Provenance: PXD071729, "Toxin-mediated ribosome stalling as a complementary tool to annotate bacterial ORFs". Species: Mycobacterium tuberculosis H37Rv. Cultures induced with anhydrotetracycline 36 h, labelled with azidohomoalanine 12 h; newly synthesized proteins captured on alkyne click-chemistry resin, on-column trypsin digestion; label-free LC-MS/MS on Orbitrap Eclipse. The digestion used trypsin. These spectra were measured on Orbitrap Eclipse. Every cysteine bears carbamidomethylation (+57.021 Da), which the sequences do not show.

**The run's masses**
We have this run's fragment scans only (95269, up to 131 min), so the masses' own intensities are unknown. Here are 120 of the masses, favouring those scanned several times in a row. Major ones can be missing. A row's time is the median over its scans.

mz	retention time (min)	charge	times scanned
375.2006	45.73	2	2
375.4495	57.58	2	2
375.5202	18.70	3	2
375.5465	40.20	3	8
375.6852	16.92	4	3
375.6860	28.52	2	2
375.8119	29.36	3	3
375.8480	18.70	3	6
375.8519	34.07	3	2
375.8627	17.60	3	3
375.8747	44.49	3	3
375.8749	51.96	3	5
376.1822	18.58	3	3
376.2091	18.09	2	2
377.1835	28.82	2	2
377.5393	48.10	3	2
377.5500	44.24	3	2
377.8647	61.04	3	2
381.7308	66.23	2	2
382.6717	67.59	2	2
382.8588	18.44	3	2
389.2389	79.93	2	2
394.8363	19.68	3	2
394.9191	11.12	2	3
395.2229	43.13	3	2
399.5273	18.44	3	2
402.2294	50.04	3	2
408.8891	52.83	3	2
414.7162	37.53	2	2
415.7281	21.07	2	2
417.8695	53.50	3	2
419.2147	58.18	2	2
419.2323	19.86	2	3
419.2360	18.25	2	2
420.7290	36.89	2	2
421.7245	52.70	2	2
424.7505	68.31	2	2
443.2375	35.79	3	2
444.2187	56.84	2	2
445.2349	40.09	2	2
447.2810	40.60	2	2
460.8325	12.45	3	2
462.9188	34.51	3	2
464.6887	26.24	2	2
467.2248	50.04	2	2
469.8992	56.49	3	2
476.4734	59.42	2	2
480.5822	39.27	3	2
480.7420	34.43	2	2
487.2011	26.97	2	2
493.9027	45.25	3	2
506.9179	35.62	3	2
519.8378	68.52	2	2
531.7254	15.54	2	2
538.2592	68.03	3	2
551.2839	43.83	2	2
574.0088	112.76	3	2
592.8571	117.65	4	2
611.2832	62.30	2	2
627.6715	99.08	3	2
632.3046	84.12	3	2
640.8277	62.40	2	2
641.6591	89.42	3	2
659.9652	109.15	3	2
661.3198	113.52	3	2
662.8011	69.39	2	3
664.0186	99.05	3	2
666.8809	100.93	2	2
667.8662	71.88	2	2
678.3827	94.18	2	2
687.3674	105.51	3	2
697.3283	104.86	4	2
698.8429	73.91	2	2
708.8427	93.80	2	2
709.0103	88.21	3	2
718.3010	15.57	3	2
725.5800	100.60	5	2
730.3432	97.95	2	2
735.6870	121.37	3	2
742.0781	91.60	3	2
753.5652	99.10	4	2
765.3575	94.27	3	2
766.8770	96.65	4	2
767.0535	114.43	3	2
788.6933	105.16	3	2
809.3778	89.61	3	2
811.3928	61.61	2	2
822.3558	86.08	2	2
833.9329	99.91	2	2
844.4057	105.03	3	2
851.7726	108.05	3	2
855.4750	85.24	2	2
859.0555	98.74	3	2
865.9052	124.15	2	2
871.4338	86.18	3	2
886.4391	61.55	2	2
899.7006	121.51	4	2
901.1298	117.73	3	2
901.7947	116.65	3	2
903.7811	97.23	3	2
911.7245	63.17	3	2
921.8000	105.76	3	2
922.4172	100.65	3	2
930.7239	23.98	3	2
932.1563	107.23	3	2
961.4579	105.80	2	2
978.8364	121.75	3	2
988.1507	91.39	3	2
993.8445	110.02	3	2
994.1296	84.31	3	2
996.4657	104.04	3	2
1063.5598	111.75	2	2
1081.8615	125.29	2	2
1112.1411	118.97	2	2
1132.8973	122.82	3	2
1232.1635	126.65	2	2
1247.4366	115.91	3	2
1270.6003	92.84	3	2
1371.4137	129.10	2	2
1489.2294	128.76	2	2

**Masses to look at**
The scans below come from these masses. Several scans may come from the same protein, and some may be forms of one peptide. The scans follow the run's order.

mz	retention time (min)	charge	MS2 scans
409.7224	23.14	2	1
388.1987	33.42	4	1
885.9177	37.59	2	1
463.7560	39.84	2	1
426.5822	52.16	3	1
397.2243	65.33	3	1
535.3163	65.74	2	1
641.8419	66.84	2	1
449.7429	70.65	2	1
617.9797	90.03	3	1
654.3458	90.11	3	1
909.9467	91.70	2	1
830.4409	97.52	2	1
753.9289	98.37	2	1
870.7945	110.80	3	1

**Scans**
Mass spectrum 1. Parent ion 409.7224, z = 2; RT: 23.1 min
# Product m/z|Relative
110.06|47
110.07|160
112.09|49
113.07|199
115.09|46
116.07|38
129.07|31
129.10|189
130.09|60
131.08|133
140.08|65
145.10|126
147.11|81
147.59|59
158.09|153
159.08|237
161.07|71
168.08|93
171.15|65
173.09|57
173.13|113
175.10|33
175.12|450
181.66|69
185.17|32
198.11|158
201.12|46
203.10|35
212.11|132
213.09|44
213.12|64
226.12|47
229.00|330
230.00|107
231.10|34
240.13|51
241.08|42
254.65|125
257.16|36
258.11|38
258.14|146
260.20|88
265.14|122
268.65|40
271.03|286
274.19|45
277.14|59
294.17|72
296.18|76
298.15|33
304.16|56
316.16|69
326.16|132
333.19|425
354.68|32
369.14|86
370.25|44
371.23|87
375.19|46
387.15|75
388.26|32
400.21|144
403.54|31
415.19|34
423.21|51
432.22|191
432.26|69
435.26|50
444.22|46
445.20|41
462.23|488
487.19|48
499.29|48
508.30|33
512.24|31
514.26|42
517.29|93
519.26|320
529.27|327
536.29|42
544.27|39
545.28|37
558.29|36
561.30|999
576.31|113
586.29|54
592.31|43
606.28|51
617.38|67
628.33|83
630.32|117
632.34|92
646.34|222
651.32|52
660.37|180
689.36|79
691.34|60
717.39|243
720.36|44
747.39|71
Ions assigned:
m/z 112.09: R-NH3 immonium
m/z 131.08: a2
m/z 158.09: y1-NH3
m/z 159.08: b2
m/z 175.12: y1
m/z 240.13: b3-H2O
m/z 258.14: b3
m/z 316.16: y3-NH3
m/z 333.19: y3
m/z 444.22: y4-H2O
m/z 445.20: y4-NH3
m/z 462.23: y4
m/z 544.27: y5-NH3
m/z 561.30: y5
m/z 660.37: y6
m/z 717.39: y7
Rank 1: TGVVEGTR
Estimated confidence: 0.99
Apparently also in the isolation window: ATEEQLK/2 at m/z 409.72, with y1 147.11, b2 173.09, y2 260.20, y3 388.26, y4 517.29, y5 646.34, y6 747.39

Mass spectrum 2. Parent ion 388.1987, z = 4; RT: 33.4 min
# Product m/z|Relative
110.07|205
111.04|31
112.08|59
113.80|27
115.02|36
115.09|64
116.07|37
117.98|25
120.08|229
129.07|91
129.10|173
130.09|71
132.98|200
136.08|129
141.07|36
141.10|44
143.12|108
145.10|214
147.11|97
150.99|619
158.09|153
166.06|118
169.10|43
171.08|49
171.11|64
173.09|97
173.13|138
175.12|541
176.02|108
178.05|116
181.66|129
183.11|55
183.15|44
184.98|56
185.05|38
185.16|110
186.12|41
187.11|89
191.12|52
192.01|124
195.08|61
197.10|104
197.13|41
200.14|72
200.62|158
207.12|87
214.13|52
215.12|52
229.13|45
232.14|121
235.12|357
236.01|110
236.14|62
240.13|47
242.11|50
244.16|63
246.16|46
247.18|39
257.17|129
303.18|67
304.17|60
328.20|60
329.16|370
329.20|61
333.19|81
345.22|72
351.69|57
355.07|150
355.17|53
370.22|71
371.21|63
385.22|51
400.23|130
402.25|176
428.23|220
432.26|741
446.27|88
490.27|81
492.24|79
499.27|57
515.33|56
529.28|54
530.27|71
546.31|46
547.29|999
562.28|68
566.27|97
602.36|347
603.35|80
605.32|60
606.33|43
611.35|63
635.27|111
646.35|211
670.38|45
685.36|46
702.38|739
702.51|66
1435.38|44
Ions assigned:
m/z 110.07: H immonium
m/z 158.09: y1-NH3
m/z 175.12: y1
m/z 197.10: b2-NH3
m/z 214.13: b2
m/z 304.17: y2
m/z 329.16: b3
m/z 351.69: y6²⁺
m/z 371.21: RDV internal
m/z 400.23: a4
m/z 428.23: b4
m/z 492.24: y4
m/z 499.27: b5
m/z 605.32: y5
m/z 685.36: y6-NH3
m/z 702.38: y6
Rank 1: GRDVADPHPISTER
Estimated confidence: 0.99

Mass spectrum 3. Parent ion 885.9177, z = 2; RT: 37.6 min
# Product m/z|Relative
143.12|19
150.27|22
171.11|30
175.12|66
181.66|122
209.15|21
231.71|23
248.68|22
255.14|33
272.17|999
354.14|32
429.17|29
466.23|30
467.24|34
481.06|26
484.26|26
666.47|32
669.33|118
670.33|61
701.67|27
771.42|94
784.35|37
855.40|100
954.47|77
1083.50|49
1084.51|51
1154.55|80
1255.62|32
Ions assigned:
m/z 143.12: a2
m/z 171.11: b2
m/z 175.12: y1
m/z 255.14: y2-NH3
m/z 272.17: y2
m/z 669.33: y6
m/z 784.35: y7
m/z 855.40: y8
m/z 954.47: y9
m/z 1083.50: y10
m/z 1084.51: b12-H2O
m/z 1154.55: y11
Rank 1: VASGSNTAEVADGQPDPR
Estimated confidence: 0.99

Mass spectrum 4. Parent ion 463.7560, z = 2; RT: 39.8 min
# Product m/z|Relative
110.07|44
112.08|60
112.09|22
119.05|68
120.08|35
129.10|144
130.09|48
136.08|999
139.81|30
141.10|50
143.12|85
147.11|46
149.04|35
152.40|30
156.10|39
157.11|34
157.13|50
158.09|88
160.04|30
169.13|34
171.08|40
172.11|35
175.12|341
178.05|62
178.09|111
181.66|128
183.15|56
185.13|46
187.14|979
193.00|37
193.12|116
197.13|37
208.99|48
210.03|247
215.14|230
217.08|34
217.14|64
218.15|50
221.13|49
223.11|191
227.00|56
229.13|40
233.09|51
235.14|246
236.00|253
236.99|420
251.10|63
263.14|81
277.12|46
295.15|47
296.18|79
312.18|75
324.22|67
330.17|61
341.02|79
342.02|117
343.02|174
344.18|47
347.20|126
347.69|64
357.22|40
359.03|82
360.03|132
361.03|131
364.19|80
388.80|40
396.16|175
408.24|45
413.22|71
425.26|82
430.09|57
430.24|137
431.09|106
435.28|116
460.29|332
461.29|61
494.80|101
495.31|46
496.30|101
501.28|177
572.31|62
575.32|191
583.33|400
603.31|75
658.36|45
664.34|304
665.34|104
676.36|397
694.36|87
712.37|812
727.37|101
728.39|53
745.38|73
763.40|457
Ions assigned:
m/z 110.07: H immonium
m/z 112.09: R-NH3 immonium
m/z 157.11: y1-H2O
m/z 158.09: y1-NH3
m/z 175.12: y1
m/z 187.14: a2
m/z 197.13: b2-H2O
m/z 215.14: b2
m/z 295.15: y2-NH3
m/z 312.18: y2
m/z 344.18: b3
m/z 347.69: y6-H2O²⁺
m/z 408.24: y3-NH3
m/z 425.26: y3
m/z 496.30: y4
m/z 583.33: y5
m/z 694.36: y6-H2O
m/z 712.37: y6
Rank 1: TLESALHR
Estimated confidence: 0.99
Apparently also in the isolation window: YSTDLTAR/2 at m/z 463.73, with b2 251.10, y3 347.20, y4 460.29, y5 575.32, y6 676.36, y7 763.40

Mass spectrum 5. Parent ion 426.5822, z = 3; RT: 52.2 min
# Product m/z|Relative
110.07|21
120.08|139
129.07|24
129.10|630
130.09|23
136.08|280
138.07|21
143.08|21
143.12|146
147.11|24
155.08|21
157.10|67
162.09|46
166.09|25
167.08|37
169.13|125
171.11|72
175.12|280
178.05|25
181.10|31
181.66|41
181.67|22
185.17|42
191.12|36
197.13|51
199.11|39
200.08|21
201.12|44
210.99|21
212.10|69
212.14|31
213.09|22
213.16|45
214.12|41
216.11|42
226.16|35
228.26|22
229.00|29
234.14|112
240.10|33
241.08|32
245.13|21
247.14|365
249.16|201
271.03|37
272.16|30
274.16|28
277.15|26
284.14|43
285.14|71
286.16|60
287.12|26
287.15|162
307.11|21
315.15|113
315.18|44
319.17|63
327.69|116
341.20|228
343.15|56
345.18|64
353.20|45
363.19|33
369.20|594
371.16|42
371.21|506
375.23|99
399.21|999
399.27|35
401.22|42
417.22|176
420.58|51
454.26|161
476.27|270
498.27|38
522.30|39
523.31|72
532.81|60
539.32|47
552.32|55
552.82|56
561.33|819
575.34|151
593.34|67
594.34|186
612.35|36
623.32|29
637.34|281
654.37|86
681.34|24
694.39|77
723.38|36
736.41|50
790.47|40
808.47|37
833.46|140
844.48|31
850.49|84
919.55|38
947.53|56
Ions assigned:
m/z 129.10: a2
m/z 157.10: b2
m/z 175.12: y1
m/z 214.12: b3
m/z 272.16: GLT internal
m/z 319.17: y5-NH3²⁺
m/z 327.69: y5²⁺
m/z 401.22: y3
m/z 420.58: parent-H2O³⁺
m/z 476.27: y8²⁺
m/z 532.81: y9²⁺
m/z 552.32: b11²⁺
m/z 552.82: b11²⁺ iso1
m/z 561.33: y10²⁺
m/z 637.34: y5-NH3
m/z 654.37: y5
m/z 736.41: y6-NH3
m/z 833.46: y7-NH3
m/z 850.49: y7
Rank 1: GVGLTPVPRPER
Estimated confidence: 0.99

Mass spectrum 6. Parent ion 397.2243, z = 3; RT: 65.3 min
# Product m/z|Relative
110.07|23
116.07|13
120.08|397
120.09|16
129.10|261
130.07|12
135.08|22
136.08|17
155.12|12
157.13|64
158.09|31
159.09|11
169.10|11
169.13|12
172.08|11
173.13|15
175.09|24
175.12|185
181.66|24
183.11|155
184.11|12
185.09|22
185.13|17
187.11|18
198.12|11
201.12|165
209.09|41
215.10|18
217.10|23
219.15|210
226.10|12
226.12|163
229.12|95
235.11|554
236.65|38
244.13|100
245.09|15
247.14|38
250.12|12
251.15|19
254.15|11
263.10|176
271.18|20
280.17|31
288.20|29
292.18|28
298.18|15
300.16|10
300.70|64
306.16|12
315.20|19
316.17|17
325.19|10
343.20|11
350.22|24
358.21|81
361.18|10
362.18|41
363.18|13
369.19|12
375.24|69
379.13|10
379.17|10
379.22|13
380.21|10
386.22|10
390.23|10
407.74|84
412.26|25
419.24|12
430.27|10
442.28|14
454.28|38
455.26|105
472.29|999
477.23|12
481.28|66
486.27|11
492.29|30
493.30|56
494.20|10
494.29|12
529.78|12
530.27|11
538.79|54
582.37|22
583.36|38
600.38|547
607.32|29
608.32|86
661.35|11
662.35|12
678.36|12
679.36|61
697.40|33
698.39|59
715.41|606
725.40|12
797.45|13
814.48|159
Ions assigned:
m/z 120.08: F immonium
m/z 158.09: y1-NH3
m/z 175.12: y1
m/z 185.09: PS internal
m/z 187.11: VD-CO internal
m/z 201.12: a2
m/z 215.10: VD internal
m/z 219.15: FV-CO internal
m/z 229.12: b2
m/z 235.11: DF-CO internal
m/z 236.65: y4²⁺
m/z 244.13: DK internal
m/z 247.14: FV internal
m/z 263.10: DF internal
m/z 271.18: y2-NH3
m/z 280.17: PSL-H2O internal
m/z 288.20: y2
m/z 292.18: y5-NH3²⁺
m/z 298.18: PSL internal
m/z 300.70: y5²⁺
m/z 343.20: VDK internal
m/z 358.21: y6²⁺
m/z 375.24: y3
m/z 407.74: y7²⁺
m/z 454.28: y4-H2O
m/z 455.26: y4-NH3
m/z 472.29: y4
m/z 481.28: y8²⁺
m/z 529.78: y9-H2O²⁺
m/z 530.27: y9-NH3²⁺
m/z 538.79: y9²⁺
m/z 582.37: y5-H2O
m/z 583.36: y5-NH3
m/z 600.38: y5
m/z 697.40: y6-H2O
m/z 698.39: y6-NH3
m/z 715.41: y6
m/z 797.45: y7-NH3
m/z 814.48: y7
Rank 1: LDFVDKPSLR
Estimated confidence: 0.99

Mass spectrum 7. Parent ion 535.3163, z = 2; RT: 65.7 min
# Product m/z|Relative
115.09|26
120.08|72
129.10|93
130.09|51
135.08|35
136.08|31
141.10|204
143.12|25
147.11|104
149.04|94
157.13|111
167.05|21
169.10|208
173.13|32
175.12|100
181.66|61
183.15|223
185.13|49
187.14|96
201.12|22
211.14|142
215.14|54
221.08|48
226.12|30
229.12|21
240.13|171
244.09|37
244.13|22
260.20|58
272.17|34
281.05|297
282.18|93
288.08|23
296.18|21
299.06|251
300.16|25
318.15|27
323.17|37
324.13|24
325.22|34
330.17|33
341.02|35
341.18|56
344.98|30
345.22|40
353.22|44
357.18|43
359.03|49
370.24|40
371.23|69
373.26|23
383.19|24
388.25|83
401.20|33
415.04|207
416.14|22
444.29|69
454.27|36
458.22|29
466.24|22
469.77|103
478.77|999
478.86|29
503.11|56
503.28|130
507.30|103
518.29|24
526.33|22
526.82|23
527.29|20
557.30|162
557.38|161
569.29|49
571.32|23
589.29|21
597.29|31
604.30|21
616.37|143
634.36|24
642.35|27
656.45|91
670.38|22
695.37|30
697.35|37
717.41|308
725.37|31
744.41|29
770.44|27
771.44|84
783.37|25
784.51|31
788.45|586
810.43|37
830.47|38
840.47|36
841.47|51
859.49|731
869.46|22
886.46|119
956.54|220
Ions assigned:
m/z 129.10: y1-H2O
m/z 130.09: y1-NH3
m/z 141.10: PA-CO internal
m/z 147.11: y1
m/z 169.10: PA internal
m/z 183.15: a2
m/z 187.14: TI-CO internal
m/z 201.12: ID-CO internal
m/z 211.14: b2
m/z 215.14: TI internal
m/z 226.12: AAT-H2O internal
m/z 229.12: ID internal
m/z 240.13: PAA internal
m/z 244.09: DQ internal
m/z 244.13: AAT internal
m/z 260.20: y2
m/z 282.18: b3
m/z 325.22: a4
m/z 330.17: TID internal
m/z 341.18: PAAT internal
m/z 353.22: b4
m/z 357.18: IDQ internal
m/z 370.24: y3-H2O
m/z 371.23: y3-NH3
m/z 388.25: y3
m/z 401.20: ATID internal
m/z 454.27: b5
m/z 458.22: TIDQ internal
m/z 469.77: y9-H2O²⁺
m/z 478.77: y9²⁺
m/z 503.28: y4
m/z 569.29: PAATID internal
m/z 616.37: y5
m/z 717.41: y6
m/z 770.44: y7-H2O
m/z 788.45: y7
m/z 810.43: b8
m/z 859.49: y8
m/z 956.54: y9
Rank 1: LPAATIDQLK
Estimated confidence: 0.99
Apparently also in the isolation window: DGDQVLAVVR/2 at m/z 536.29, with y1 175.12, b3 288.08, y3 373.26, b4 416.14, y4 444.29, y5 557.38, y6 656.45, y7 784.51

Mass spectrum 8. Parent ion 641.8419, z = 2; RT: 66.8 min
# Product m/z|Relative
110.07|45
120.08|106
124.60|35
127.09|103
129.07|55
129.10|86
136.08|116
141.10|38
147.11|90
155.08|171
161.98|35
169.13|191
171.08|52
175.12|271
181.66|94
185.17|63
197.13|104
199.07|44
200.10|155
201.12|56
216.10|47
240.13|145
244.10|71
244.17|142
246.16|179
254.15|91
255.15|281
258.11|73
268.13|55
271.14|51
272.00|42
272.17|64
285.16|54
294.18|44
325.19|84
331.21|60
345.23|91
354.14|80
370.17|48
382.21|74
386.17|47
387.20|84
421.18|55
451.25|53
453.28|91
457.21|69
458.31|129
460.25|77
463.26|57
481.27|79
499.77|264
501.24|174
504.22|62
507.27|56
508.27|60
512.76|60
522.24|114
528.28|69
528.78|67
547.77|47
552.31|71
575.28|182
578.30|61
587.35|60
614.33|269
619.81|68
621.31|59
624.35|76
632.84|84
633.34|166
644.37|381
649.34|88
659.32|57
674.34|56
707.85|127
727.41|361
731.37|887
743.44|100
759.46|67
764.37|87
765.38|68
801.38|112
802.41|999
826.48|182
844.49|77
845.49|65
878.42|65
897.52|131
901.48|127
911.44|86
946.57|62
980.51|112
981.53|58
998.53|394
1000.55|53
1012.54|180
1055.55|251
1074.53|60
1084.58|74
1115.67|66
Ions assigned:
m/z 175.12: y1
m/z 254.15: GPV internal
m/z 285.16: b4
m/z 325.19: GLGP internal
m/z 331.21: y3
m/z 382.21: b5
m/z 451.25: y9²⁺
m/z 453.28: a6
m/z 460.25: y4
m/z 463.26: b6-H2O
m/z 481.27: b6
m/z 499.77: y10²⁺
m/z 528.28: y11²⁺
m/z 552.31: b7
m/z 575.28: y5
m/z 632.84: parent-H2O²⁺
m/z 633.34: parent-NH3²⁺
m/z 674.34: y6
m/z 731.37: y7
m/z 802.41: y8
m/z 901.48: y9
m/z 980.51: y10-H2O
m/z 998.53: y10
m/z 1055.55: y11
Rank 1: GGLGPVAGVDEVGR
Estimated confidence: 0.99

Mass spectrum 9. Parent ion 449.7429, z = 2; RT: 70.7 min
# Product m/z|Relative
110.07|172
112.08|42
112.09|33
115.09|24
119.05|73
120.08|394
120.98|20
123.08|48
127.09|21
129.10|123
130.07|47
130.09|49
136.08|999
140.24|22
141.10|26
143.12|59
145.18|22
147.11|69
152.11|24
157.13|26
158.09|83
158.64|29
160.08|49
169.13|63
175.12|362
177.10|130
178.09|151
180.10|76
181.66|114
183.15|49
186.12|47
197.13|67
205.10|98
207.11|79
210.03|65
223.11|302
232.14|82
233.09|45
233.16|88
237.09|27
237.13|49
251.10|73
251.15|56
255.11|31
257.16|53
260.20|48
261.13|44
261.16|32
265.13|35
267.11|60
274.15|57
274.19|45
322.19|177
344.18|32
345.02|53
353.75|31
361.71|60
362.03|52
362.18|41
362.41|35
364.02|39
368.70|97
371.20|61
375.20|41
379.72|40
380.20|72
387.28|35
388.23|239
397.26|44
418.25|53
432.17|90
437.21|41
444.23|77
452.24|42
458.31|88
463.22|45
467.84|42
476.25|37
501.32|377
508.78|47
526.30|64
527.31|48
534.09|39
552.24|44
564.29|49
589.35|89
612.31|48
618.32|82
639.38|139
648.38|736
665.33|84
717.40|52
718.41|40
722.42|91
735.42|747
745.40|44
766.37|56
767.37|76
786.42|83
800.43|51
Ions assigned:
m/z 112.09: R-NH3 immonium
m/z 120.08: F immonium
m/z 136.08: Y immonium
m/z 158.09: y1-NH3
m/z 175.12: y1
m/z 223.11: a2
m/z 233.09: b2-H2O
m/z 251.10: b2
m/z 257.16: y2-NH3
m/z 274.19: y2
m/z 371.20: y3-NH3
m/z 375.20: FIN internal
m/z 388.23: y3
m/z 501.32: y4
m/z 648.38: y5
m/z 717.40: y6-H2O
m/z 735.42: y6
Rank 1: YSFINVR
Estimated confidence: 0.99

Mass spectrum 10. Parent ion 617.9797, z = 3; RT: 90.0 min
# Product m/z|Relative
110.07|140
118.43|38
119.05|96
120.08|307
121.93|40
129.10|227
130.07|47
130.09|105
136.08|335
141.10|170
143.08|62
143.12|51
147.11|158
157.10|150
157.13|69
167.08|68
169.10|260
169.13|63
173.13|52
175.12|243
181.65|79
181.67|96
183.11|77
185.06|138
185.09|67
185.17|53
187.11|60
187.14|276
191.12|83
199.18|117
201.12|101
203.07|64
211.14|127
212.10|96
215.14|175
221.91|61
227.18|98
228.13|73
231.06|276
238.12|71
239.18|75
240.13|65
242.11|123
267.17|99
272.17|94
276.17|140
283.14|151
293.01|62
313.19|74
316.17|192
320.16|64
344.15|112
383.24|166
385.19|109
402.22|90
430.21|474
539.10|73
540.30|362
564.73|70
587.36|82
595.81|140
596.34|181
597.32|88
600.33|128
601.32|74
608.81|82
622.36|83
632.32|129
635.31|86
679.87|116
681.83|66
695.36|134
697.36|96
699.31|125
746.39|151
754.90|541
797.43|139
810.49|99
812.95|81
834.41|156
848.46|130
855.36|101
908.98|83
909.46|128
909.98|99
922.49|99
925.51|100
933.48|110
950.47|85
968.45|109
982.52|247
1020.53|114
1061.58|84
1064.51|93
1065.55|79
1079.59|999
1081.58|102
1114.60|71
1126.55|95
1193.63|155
Ions assigned:
m/z 110.07: H immonium
m/z 120.08: F immonium
m/z 129.10: y1-H2O
m/z 130.09: y1-NH3
m/z 147.11: y1
m/z 203.07: a2
m/z 231.06: b2
m/z 316.17: PAF internal
m/z 344.15: b3
m/z 383.24: y3
m/z 430.21: PAFN internal
m/z 540.30: y10²⁺
m/z 597.32: y11²⁺
m/z 697.36: y13-H2O²⁺
m/z 746.39: y14-NH3²⁺
m/z 754.90: y14²⁺
m/z 810.49: y7
m/z 925.51: y8
m/z 982.52: y9
m/z 1061.58: y10-H2O
m/z 1079.59: y10
m/z 1193.63: y11
Rank 1: DDIPAFNPGDTINVHVK
Estimated confidence: 0.99

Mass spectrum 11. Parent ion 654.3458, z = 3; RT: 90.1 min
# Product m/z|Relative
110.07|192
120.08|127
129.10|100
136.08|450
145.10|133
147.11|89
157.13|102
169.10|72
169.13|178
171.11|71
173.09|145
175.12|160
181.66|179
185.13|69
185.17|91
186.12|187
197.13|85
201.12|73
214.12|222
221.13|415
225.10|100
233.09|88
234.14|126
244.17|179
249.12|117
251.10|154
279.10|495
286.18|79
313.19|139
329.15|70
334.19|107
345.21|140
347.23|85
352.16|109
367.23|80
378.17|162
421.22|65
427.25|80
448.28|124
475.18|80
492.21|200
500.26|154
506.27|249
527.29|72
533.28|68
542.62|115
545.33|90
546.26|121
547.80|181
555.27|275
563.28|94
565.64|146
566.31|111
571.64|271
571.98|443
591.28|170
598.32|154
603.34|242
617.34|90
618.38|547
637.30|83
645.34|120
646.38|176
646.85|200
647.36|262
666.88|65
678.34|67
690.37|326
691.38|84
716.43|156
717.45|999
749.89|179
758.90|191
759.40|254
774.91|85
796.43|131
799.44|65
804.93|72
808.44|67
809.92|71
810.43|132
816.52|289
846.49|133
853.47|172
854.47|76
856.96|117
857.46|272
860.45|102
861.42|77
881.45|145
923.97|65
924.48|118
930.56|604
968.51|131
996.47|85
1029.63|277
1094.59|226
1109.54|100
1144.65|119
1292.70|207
Ions assigned:
m/z 110.07: H immonium
m/z 120.08: F immonium
m/z 175.12: y1
m/z 221.13: a2
m/z 249.12: b2
m/z 334.19: PVH internal
m/z 421.22: PVHS internal
m/z 427.25: y7²⁺
m/z 546.26: b10-NH3²⁺
m/z 571.64: y15³⁺
m/z 571.98: y15³⁺ iso1
m/z 598.32: y10²⁺
m/z 603.34: y5
m/z 646.85: y11²⁺
m/z 647.36: y11²⁺ iso1
m/z 690.37: y12²⁺
m/z 716.43: y6
m/z 749.89: y13-H2O²⁺
m/z 758.90: y13²⁺
m/z 799.44: y14-H2O²⁺
m/z 808.44: y14²⁺
m/z 856.96: y15²⁺
m/z 968.51: y8
m/z 1292.70: y11
Rank 1: TFPVHSPNIDHIEVVTR
Estimated confidence: 0.99
Apparently also in the isolation window: YDVNVVGLTLSK/2 at m/z 654.36, with y1 147.11, y2 234.14, b2 279.10, y3 347.23, b3 378.17, y4 448.28, b4 492.21, b5 591.28, y6 618.38, y7 717.45, y8 816.52, b8 860.45, y9 930.56, y10 1029.63, y11 1144.65

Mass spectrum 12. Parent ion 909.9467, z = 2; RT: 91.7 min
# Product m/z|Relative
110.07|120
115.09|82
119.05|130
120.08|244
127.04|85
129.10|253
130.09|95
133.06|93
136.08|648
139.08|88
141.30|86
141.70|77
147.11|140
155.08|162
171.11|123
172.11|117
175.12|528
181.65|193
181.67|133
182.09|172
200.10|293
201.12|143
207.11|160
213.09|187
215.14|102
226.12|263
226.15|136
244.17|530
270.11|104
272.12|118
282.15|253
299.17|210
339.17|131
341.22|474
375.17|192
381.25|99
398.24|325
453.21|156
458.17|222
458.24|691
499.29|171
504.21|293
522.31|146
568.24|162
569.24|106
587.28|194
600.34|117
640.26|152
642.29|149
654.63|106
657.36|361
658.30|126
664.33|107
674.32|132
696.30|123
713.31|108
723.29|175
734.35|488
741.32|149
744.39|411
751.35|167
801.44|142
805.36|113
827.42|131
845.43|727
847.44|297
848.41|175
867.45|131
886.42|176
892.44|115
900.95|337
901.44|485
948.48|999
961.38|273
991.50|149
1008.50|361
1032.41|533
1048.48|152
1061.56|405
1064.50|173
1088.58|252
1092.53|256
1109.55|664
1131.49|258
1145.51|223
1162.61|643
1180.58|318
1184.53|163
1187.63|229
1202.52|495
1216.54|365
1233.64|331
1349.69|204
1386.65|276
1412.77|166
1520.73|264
Ions assigned:
m/z 120.08: F immonium
m/z 172.11: a2
m/z 175.12: y1
m/z 182.09: b2-H2O
m/z 200.10: b2
m/z 272.12: VGD internal
m/z 282.15: b3-NH3
m/z 299.17: b3
m/z 339.17: b4-NH3
m/z 453.21: b5-H2O
m/z 458.24: y4
m/z 568.24: b6-H2O
m/z 587.28: y5
m/z 640.26: b7-NH3
m/z 734.35: y6
m/z 741.32: b8-NH3
m/z 847.44: y7
m/z 900.95: parent-H2O²⁺
m/z 901.44: parent-NH3²⁺
m/z 948.48: y8
m/z 1061.56: y9
m/z 1162.61: y10
m/z 1233.64: y11
m/z 1520.73: y14
Rank 1: QAVGDDATITLFEPADR
Estimated confidence: 0.99
Apparently also in the isolation window: VAPGGYEPMGGDALAYATYTSGTTGPPK/3 at m/z 910.43, with y1 147.11, b2 171.11, y2 244.17, y3 341.22, y4 398.24, y6 600.34, y7 657.36, y8 744.39, y9 845.43, y10 1008.50, y11 1109.55, y12 1180.58, b13 1202.52

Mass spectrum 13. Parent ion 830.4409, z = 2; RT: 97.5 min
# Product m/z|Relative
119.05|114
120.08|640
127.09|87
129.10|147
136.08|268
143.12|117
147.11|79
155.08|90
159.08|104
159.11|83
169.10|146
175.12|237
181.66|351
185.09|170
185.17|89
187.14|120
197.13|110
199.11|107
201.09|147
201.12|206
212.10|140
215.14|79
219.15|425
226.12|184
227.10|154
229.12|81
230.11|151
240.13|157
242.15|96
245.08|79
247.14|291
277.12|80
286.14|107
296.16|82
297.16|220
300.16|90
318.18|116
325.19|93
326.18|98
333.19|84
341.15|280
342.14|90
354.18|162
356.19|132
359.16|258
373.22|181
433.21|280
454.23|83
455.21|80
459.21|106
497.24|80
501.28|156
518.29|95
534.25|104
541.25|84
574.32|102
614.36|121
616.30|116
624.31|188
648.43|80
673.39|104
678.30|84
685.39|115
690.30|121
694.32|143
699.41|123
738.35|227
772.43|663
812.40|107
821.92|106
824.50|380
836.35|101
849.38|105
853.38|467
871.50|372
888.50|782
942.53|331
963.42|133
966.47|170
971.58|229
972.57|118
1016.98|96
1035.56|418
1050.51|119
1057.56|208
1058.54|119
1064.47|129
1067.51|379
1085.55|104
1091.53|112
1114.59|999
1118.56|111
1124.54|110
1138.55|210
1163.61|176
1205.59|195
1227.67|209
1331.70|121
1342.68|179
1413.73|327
Ions assigned:
m/z 120.08: F immonium
m/z 175.12: y1
m/z 219.15: a2
m/z 226.12: GAP internal
m/z 242.15: ALG internal
m/z 247.14: b2
m/z 286.14: VAD internal
m/z 300.16: ADL internal
m/z 318.18: b3
m/z 356.19: y3-NH3
m/z 373.22: y3
m/z 433.21: b4
m/z 501.28: y5
m/z 614.36: y6
m/z 685.39: y7
m/z 772.43: y8
m/z 821.92: parent-NH3²⁺
m/z 871.50: y9
m/z 942.53: y10
m/z 1057.56: y11
m/z 1114.59: y12
m/z 1227.67: y13
m/z 1342.68: y14
m/z 1413.73: y15
Rank 1: FVADLGDAVSALGAPTR
Estimated confidence: 0.99

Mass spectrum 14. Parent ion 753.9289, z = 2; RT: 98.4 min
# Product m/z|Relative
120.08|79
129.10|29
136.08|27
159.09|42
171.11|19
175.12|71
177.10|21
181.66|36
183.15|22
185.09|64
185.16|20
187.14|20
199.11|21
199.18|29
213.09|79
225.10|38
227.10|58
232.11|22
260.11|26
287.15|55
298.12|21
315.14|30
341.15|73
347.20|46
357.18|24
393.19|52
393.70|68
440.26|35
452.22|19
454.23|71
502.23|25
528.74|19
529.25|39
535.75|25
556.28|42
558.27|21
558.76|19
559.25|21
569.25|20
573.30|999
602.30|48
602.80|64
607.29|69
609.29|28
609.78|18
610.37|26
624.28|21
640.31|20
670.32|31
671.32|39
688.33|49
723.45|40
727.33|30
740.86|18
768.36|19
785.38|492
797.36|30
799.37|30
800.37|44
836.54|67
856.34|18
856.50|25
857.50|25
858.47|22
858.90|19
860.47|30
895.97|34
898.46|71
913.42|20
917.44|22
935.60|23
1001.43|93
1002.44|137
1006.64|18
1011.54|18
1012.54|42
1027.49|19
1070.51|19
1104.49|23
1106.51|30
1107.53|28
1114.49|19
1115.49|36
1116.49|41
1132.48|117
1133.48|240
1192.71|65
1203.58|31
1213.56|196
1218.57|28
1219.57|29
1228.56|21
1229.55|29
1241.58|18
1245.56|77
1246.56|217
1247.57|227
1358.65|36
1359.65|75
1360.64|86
Ions assigned:
m/z 159.09: W immonium
m/z 175.12: y1
m/z 287.15: a2
m/z 298.12: b2-NH3
m/z 315.14: b2
m/z 440.26: y4
m/z 610.37: y6
m/z 723.45: y7
m/z 836.54: y8
m/z 935.60: y9
m/z 1006.64: y10
m/z 1192.71: y12
Rank 1: WQADAVILAVPAPR
Estimated confidence: 0.90
Apparently also in the isolation window: GFQSIHESDMLLLPDPETAR/3 at m/z 752.70, with y3 347.20, y5 573.30, y6 688.33, y7 785.38, b7 799.37, y8 898.46, b9 1001.43, y9 1011.54, b10 1132.48, b11 1245.56, b12 1358.65

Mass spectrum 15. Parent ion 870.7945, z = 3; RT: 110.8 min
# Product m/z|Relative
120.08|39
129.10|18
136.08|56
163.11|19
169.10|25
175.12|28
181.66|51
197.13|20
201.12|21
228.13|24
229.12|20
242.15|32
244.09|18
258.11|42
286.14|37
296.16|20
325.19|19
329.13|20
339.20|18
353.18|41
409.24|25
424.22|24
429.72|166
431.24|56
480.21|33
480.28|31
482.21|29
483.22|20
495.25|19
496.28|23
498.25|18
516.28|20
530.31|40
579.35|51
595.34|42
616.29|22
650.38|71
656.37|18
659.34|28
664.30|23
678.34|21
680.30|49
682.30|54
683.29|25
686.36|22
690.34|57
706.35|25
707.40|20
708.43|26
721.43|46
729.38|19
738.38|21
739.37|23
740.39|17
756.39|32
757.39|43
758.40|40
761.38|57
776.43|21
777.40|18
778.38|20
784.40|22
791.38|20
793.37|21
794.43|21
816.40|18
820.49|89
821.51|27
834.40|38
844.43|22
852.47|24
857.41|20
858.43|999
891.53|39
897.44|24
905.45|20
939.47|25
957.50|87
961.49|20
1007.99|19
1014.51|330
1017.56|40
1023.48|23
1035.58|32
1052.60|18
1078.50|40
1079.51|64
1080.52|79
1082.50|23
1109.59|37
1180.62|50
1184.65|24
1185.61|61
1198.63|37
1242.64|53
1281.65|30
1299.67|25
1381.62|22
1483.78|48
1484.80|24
Ions assigned:
m/z 136.08: Y immonium
m/z 169.10: PA internal
m/z 175.12: y1
m/z 197.13: VP internal
m/z 201.12: LD-CO internal
m/z 228.13: VAG internal
m/z 229.12: LD internal
m/z 242.15: b3
m/z 286.14: LDG internal
m/z 296.16: PPT internal
m/z 325.19: GVPA internal
m/z 329.13: PAC internal
m/z 339.20: b4
m/z 409.24: LPPT internal
m/z 429.72: y9²⁺
m/z 431.24: y5
m/z 480.28: PPTLA internal
m/z 530.31: y6
m/z 579.35: PPTLAV internal
m/z 650.38: b7
m/z 690.34: y7
m/z 721.43: b8
m/z 761.38: y8
m/z 820.49: b9
m/z 858.43: y9
m/z 891.53: b10
m/z 957.50: y10
m/z 1014.51: y11
m/z 1017.56: b12-H2O
m/z 1035.58: b12
m/z 1180.62: b13-H2O
m/z 1198.63: b13
m/z 1281.65: y14-H2O
m/z 1483.78: b16
Rank 1: AGLPPTLAVAGSYLDGIGVPACVGAAGR
Estimated confidence: 0.99

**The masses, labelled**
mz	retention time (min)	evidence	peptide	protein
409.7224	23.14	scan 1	TGVVEGTR	Probable membrane protein (O53962)
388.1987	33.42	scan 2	GRDVADPHPISTER	Possible hydrolase (I6YGL1)
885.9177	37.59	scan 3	VASGSNTAEVADGQPDPR	rnhB
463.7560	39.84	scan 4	TLESALHR	rnhB
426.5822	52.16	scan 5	GVGLTPVPRPER	Probable membrane protein (O53962)
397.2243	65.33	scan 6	LDFVDKPSLR	rplS
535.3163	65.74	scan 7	LPAATIDQLK	mpt83
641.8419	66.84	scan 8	GGLGPVAGVDEVGR	rnhB
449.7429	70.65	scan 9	YSFINVR	rnhB
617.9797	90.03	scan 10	DDIPAFNPGDTINVHVK	rplS
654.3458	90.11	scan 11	TFPVHSPNIDHIEVVTR	rplS
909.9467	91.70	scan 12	QAVGDDATITLFEPADR	cgoX
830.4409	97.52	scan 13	FVADLGDAVSALGAPTR	Possible hydrolase (I6YGL1)
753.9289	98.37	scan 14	WQADAVILAVPAPR	cgoX
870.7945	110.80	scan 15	AGLPPTLAVAGSYLDGIGVPACVGAAGR	cgoX

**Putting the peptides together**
- Scans 1 and 5: 2 peptides of Probable membrane protein (Rv1920, O53962). These scans cover residues 109-116 and 213-224 of its 287 residues.
- Scans 2 and 13: 2 peptides of Possible hydrolase (Rv3591c, I6YGL1). These scans cover residues 55-85 of its 257 residues.
- Scans 3, 4, 8 and 9: 4 peptides of Ribonuclease HII (rnhB, P9WH01). These scans cover residues 22-43, 210-216 and 218-235 of its 264 residues.
- Scans 6, 10 and 11: 3 peptides of Large ribosomal subunit protein bL19 (rplS, P9WHC9). These scans cover residues 4-30 and 72-88 of its 113 residues.
- Scans 12, 14 and 15: 3 peptides of Coproporphyrinogen III oxidase (cgoX, P9WMP1). These scans cover residues 24-40, 259-272 and 410-437 of its 452 residues.